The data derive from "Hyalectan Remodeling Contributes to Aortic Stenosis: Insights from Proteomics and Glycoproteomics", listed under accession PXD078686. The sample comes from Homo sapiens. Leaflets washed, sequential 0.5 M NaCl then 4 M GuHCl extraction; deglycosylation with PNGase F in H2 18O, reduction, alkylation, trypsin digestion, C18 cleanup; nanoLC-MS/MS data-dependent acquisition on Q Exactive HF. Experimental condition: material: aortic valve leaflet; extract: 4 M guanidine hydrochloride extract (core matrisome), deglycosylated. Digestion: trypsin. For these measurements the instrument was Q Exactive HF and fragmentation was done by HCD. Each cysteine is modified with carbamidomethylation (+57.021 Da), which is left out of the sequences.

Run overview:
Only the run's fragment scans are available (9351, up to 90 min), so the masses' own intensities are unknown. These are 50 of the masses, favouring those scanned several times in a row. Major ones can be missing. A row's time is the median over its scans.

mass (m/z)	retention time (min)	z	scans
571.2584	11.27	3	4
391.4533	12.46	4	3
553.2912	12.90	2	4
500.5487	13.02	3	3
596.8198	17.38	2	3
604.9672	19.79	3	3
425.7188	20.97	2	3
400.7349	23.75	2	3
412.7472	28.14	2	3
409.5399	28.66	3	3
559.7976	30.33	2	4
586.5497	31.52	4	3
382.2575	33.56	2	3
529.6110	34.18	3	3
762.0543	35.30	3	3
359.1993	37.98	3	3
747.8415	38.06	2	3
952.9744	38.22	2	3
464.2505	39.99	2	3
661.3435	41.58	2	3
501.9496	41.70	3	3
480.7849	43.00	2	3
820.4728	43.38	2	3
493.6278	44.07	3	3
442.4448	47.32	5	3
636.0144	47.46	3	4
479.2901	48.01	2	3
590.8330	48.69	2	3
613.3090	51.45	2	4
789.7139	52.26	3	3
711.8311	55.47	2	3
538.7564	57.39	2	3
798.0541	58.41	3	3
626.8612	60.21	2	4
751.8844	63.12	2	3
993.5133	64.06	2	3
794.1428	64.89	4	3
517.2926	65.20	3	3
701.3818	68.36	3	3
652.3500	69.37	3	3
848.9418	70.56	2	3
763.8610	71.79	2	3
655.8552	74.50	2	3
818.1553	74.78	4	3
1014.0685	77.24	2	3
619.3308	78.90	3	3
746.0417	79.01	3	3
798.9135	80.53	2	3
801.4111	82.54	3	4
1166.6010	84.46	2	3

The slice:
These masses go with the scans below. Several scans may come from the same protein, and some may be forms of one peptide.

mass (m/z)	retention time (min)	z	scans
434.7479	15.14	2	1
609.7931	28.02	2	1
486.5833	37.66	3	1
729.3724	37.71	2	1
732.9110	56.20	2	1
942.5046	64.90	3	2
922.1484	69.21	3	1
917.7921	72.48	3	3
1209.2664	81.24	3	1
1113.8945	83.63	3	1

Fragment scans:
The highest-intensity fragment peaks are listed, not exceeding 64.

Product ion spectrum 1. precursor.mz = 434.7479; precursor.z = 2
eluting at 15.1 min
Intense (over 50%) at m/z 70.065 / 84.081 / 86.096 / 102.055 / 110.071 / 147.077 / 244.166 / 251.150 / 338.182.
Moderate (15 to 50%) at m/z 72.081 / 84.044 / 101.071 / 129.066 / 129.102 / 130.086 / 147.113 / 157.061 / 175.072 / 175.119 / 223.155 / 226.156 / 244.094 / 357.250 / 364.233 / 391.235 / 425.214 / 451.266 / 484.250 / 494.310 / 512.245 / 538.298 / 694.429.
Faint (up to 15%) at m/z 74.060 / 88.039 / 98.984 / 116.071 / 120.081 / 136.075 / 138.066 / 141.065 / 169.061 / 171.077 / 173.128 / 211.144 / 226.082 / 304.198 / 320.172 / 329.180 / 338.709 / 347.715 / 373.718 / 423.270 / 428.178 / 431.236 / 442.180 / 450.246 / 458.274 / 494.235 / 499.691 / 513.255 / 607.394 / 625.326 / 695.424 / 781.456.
Interpreted peaks: 70.065 immonium P, 84.081 immonium K-NH3, 86.096 immonium L/I, 110.071 immonium H, 129.102 y(1)-H2O, 130.086 y(1)-NH3, 147.077 a(2), 147.113 y(1), 157.061 b(2)-H2O, 175.072 b(2), 211.144 internal-LP, 223.155 internal-HL-CO, 226.156 y(2)-H2O, 244.166 y(2), 251.150 internal-HL, 320.172 internal-SHL-H2O, 338.182 internal-SHL, 338.709 y(6)-H2O²⁺, 347.715 y(6)²⁺, 357.250 y(3), 391.235 y(7)²⁺, 425.214 b(4), 451.266 internal-HLSL, 484.250 a(5), 494.235 b(5)-H2O, 512.245 b(5), 625.326 b(6), 694.429 y(6), 781.456 y(7)
Call: SSHLSLPK
Probability: 99%
Not ruled out: n/a
From: Rho GTPase-activating protein 8 (ARHGAP8, P85298)

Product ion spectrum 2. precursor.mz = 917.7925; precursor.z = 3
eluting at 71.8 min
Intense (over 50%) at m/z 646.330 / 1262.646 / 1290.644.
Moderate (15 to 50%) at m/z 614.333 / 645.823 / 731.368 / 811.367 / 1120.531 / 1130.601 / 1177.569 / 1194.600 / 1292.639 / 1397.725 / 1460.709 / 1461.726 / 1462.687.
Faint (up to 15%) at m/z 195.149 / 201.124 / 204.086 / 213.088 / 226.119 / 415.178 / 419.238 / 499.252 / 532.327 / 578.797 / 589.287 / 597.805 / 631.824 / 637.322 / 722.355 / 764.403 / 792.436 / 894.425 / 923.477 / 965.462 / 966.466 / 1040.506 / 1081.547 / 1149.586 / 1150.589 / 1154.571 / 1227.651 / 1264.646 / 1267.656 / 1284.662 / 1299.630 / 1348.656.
Interpreted peaks: 419.238 y(3), 532.327 y(4), 589.287 b(13)²⁺, 597.805 y(10)²⁺, 614.333 y(11)-CH4SO²⁺, 637.322 b(14)-NH3²⁺, 645.823 b(14)²⁺, 646.330 y(11)²⁺, 722.355 b(16)-NH3²⁺, 731.368 y(13)²⁺, 764.403 b(8), 792.436 y(6), 923.477 y(7), 1081.547 y(9), 1120.531 b(12), 1130.601 y(10)-CH4SO, 1177.569 b(13), 1194.600 y(10), 1227.651 y(11)-CH4SO, 1262.646 a(14), 1290.644 b(14), 1348.656 y(12), 1397.725 y(13)-CH4SO, 1460.709 b(16), 1461.726 y(13)
Call: GPP(ox)GRP(ox)GLP(ox)GADGLP(ox)GPP(ox)GTMLM(ox)LPFR
Probability: 35%
Not ruled out: other - 65%
From: Collagen alpha-1(V) chain (COL5A1, P20908) (or a close relative), if the peptide is right

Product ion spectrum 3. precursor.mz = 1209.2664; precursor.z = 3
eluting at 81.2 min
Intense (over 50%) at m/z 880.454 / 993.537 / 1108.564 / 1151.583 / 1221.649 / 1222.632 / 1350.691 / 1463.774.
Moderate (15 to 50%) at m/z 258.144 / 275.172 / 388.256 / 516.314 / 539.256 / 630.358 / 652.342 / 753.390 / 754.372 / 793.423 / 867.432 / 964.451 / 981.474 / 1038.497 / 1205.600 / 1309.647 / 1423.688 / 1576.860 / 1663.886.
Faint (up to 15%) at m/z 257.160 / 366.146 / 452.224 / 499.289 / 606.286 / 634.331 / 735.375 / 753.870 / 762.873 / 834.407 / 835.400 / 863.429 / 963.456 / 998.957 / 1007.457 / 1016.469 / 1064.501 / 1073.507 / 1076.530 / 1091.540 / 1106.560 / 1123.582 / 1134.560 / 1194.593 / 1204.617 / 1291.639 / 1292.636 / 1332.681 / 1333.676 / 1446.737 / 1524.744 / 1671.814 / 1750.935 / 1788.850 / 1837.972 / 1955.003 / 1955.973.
Interpreted peaks: 257.160 y(2)-H2O, 258.144 y(2)-NH3, 275.172 y(2), 388.256 y(3), 452.224 b(4), 499.289 y(4)-NH3, 516.314 y(4), 539.256 b(5), 630.358 y(5), 634.331 b(6)-H2O, 652.342 b(6), 735.375 b(7)-H2O, 753.390 b(7), 753.870 b(15)-H2O²⁺, 754.372 b(15)-H2O²⁺ M+1, 762.873 b(15)²⁺, 793.423 y(6), 863.429 y(7)-NH3, 867.432 b(8), 880.454 y(7), 964.451 b(9)-NH3, 981.474 b(9), 993.537 y(8), 1038.497 b(10), 1091.540 y(9)-NH3, 1108.564 y(9), 1123.582 a(11), 1134.560 b(11)-NH3, 1151.583 b(11), 1204.617 b(12)-H2O, 1205.600 b(12)-NH3, 1221.649 y(10), 1291.639 b(13)-H2O, 1292.636 b(13)-H2O M+1, 1309.647 b(13), 1332.681 y(11)-H2O, 1333.676 y(11)-NH3, 1350.691 y(11), 1423.688 b(14), 1446.737 y(12)-NH3, 1463.774 y(12), 1524.744 b(15), 1576.860 y(13), 1663.886 y(14), 1671.814 b(16), 1750.935 y(15), 1837.972 y(16)
Call: LSHNSLTNNGLASNTFN(deam)SSSLLELDLSYNQLQK with an M+2 precursor
Probability: 60%
Not ruled out: LSHNSLTNNGLASNTFNSSSLLELDLSYNQLQK with an M+3 precursor - 30%
Either deamidation, or the instrument picked a heavier isotope.
From: Fibromodulin (FMOD, Q06828)

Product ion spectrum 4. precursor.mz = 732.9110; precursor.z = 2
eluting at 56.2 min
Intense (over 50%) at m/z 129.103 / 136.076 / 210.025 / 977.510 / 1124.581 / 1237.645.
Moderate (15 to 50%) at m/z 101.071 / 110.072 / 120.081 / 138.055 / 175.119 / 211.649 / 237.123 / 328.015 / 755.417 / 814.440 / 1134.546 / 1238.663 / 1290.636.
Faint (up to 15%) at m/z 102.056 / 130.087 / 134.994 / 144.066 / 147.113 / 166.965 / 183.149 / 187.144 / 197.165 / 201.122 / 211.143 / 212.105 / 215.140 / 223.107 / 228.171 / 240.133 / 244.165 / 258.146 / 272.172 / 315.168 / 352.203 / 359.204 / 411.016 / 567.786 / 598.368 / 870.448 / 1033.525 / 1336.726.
Interpreted peaks: 120.081 immonium F, 136.076 immonium Y, 175.119 y(1), 211.143 b(2)-NH3, 228.171 b(2), 272.172 y(2), 598.368 y(5), 814.440 y(7), 977.510 y(8), 1124.581 y(9), 1336.726 y(11)
Call: KVLFYTDLVNPR
Probability: 99%
Not ruled out: n/a
From: Nidogen-2 (NID2, Q14112)

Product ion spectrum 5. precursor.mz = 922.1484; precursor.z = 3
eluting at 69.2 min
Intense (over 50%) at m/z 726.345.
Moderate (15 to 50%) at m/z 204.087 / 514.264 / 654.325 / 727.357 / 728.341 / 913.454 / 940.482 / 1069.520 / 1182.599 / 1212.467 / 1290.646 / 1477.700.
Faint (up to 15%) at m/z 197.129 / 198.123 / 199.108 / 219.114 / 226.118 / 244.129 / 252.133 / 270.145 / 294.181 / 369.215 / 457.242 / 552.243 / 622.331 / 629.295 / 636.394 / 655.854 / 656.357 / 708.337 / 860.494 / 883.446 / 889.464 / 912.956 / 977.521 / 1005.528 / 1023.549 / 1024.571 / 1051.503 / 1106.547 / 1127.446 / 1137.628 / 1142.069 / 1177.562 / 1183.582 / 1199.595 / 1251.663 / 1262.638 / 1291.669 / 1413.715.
Interpreted peaks: none made
Call: unknown

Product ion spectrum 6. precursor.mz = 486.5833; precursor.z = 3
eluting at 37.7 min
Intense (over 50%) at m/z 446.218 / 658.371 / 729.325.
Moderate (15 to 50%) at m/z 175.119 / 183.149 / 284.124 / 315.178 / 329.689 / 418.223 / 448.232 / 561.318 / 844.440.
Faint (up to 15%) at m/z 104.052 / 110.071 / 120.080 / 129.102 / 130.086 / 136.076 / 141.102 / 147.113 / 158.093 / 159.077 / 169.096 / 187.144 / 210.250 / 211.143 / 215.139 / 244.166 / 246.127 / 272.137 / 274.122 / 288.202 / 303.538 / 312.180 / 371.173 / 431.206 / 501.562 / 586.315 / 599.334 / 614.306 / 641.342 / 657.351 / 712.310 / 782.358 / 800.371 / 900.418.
Interpreted peaks: 104.052 immonium M, 141.102 internal-PA-CO, 158.093 b(3)²⁺, 159.077 internal-SA, 169.096 internal-PA, 175.119 y(1), 183.149 internal-PL-CO, 211.143 internal-PL, 246.127 internal-LC-CO, 272.137 b(5)²⁺, 274.122 internal-LC, 284.124 internal-PAD, 288.202 y(2), 315.178 b(3), 329.689 y(5)²⁺, 371.173 internal-PLC, 418.223 a(4), 431.206 y(3)-NH3, 446.218 b(4), 448.232 y(3), 561.318 y(4), 586.315 a(6), 614.306 b(6), 641.342 y(5)-NH3, 658.371 y(5), 712.310 b(7)-NH3, 729.325 b(7), 782.358 b(8)-H2O, 800.371 b(8), 844.440 y(7)
Call: RSAMPADAPLCLR
Probability: 99%
Not ruled out: n/a
From: Fibromodulin (FMOD, Q06828)

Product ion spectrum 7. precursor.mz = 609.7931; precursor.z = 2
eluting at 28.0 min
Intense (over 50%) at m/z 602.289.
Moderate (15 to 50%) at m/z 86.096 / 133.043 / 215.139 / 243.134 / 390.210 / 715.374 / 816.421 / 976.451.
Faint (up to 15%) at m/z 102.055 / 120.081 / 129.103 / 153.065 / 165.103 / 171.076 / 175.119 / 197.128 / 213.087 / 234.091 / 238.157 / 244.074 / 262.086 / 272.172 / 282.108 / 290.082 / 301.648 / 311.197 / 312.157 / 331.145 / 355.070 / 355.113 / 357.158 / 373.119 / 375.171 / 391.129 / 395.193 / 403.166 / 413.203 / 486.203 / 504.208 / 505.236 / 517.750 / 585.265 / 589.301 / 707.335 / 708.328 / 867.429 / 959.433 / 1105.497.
Interpreted peaks: 86.096 immonium L/I, 102.055 immonium E, 133.043 immonium C(cam), 175.119 y(1), 213.087 internal-PD, 215.139 a(2), 234.091 internal-CT-CO, 243.134 b(2), 244.074 internal-CT-H2O, 262.086 internal-CT, 290.082 internal-EC, 301.648 y(6)²⁺, 373.119 internal-ECT-H2O, 375.171 a(3), 390.210 y(4), 391.129 internal-ECT, 403.166 b(3), 486.203 b(4)-H2O, 504.208 b(4), 505.236 y(5), 585.265 y(6)-NH3, 602.289 y(6), 715.374 y(7), 816.421 y(8), 959.433 y(9)-NH3, 976.451 y(9), 1105.497 y(10)
Call: LECTLPDGTGR
Probability: 99%
Not ruled out: n/a
From: Nidogen-2 (NID2, Q14112)

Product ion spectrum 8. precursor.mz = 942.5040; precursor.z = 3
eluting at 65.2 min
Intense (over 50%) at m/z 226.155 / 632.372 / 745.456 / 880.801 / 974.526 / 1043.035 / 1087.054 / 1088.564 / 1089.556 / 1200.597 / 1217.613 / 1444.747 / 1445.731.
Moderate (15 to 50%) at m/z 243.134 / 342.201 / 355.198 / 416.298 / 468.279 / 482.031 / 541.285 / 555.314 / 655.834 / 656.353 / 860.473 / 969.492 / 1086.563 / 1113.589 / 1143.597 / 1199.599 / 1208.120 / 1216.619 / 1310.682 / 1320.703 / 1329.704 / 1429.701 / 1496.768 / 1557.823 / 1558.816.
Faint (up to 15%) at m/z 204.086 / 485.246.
Interpreted peaks: 342.201 internal-LLD, 355.198 internal-PKE, 416.298 y(3), 468.279 internal-PKEI, 555.314 internal-PKEIS, 632.372 y(5), 656.353 y(11)-H2O²⁺, 745.456 y(6), 860.473 y(7), 974.526 y(8), 1043.035 y(18)²⁺, 1086.563 y(19)²⁺, 1088.564 y(9), 1199.599 y(10)-NH3, 1216.619 y(10), 1329.704 y(11), 1444.747 y(12), 1496.768 b(14), 1557.823 y(13), 1558.816 y(13) M+1
Call: SVPKEISPDTTLLDLQNNDISELRK
Probability: 99%
Not ruled out: n/a
From: Biglycan (BGN, P21810)

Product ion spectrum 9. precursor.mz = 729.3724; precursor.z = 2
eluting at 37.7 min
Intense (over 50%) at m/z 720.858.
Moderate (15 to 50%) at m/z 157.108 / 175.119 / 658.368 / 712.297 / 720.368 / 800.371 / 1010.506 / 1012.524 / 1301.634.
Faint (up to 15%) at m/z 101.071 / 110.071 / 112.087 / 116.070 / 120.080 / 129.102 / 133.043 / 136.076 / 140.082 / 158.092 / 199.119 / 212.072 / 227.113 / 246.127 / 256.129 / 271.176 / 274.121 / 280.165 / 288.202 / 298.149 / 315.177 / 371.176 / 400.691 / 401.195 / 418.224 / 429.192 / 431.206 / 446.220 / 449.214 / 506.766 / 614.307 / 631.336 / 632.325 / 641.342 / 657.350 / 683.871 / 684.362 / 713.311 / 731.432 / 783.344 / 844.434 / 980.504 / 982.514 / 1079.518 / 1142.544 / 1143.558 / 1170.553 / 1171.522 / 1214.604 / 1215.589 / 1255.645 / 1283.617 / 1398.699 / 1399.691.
The same neutral mass as scan 6, in a different charge state and at about the same time. The peaks in common include that scan's b(3), b(4), b(6), b(8), y(1), y(2), y(5) and y(7).
Interpreted peaks: 112.087 immonium R-NH3, 133.043 immonium C(cam), 157.108 y(1)-H2O, 158.092 y(1)-NH3, 175.119 y(1), 227.113 b(2)-NH3, 246.127 internal-LC-CO, 271.176 y(2)-NH3, 274.121 internal-LC, 288.202 y(2), 298.149 b(3)-NH3, 315.177 b(3), 371.176 internal-PLC, 400.691 b(8)²⁺, 418.224 a(4), 429.192 b(4)-NH3, 431.206 y(3)-NH3, 446.220 b(4), 449.214 b(9)²⁺, 506.766 y(9)²⁺, 614.307 b(6), 641.342 y(5)-NH3, 658.368 y(5), 712.297 b(7)-NH3, 720.368 prec-H2O²⁺, 720.858 prec-NH3²⁺, 783.344 b(8)-NH3, 800.371 b(8), 844.434 y(7), 982.514 a(10), 1010.506 b(10), 1012.524 y(9), 1142.544 a(11), 1143.558 y(10), 1170.553 b(11), 1214.604 y(11), 1283.617 b(12), 1301.634 y(12)
Call: RSAMPADAPLCLR
Probability: 99%
Not ruled out: n/a
From: Fibromodulin (FMOD, Q06828)

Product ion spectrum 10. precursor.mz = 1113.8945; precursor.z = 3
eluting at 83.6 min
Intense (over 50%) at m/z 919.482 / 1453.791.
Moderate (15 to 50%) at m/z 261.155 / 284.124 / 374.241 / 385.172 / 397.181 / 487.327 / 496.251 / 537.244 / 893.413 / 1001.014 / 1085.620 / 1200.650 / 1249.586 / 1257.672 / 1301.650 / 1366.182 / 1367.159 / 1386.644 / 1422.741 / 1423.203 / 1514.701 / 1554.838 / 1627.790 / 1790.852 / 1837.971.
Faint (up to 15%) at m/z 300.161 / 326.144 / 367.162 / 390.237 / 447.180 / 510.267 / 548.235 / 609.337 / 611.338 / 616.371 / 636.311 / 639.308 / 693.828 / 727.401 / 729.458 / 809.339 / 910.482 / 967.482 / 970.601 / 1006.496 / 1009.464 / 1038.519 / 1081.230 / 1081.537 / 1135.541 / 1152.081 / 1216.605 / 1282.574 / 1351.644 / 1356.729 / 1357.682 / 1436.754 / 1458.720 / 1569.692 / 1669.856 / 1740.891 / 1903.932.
Interpreted peaks: 326.144 internal-PNN, 390.237 internal-LYL, 397.181 internal-PNNA, 496.251 b(5), 510.267 internal-PNNAL, 537.244 y(5), 609.337 b(6), 636.311 y(6), 639.308 internal-PNNALE, 693.828 y(12)²⁺, 893.413 y(8), 1006.496 y(9), 1038.519 y(18)²⁺, 1135.541 y(10), 1152.081 y(20)²⁺, 1216.605 y(21)²⁺, 1249.586 y(11), 1301.650 y(23)²⁺, 1366.182 y(24)²⁺, 1386.644 y(12), 1436.754 b(14), 1514.701 y(13), 1627.790 y(14), 1790.852 y(15), 1903.932 y(16)
Call: VPNNALEGLENLTALYLQHNEIQEVGSSMR
Probability: 99%
Not ruled out: n/a
From: Fibromodulin (FMOD, Q06828)

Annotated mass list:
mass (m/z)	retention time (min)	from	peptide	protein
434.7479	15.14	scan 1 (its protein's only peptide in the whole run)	SSHLSLPK	ARHGAP8 (rests on one peptide)
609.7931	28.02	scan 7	LECTLPDGTGR	NID2
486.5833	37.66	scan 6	RSAMPADAPLCLR	FMOD
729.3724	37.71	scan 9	RSAMPADAPLCLR	FMOD
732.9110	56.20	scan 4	KVLFYTDLVNPR	NID2
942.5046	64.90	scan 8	SVPKEISPDTTLLDLQNNDISELRK	BGN
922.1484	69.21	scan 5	unassigned	-
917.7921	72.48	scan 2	GPP(ox)GRP(ox)GLP(ox)GADGLP(ox)GPP(ox)GTMLM(ox)LPFR (only a guess)	COL5A1 (or a close relative), if the peptide is right
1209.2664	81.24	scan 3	LSHNSLTNNGLASNTFN(deam)SSSLLELDLSYNQLQK with an M+2 precursor (uncertain)	FMOD
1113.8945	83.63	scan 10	VPNNALEGLENLTALYLQHNEIQEVGSSMR	FMOD

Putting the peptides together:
- Scans 3, 6, 9 and 10: 3 peptides of Fibromodulin (FMOD, Q06828). These scans cover residues 191-220, 275-307 and 357-369 of its 376 residues.
- Scans 4 and 7: 2 peptides of Nidogen-2 (NID2, Q14112). These scans cover residues 1221-1232 and 1298-1308 of its 1375 residues.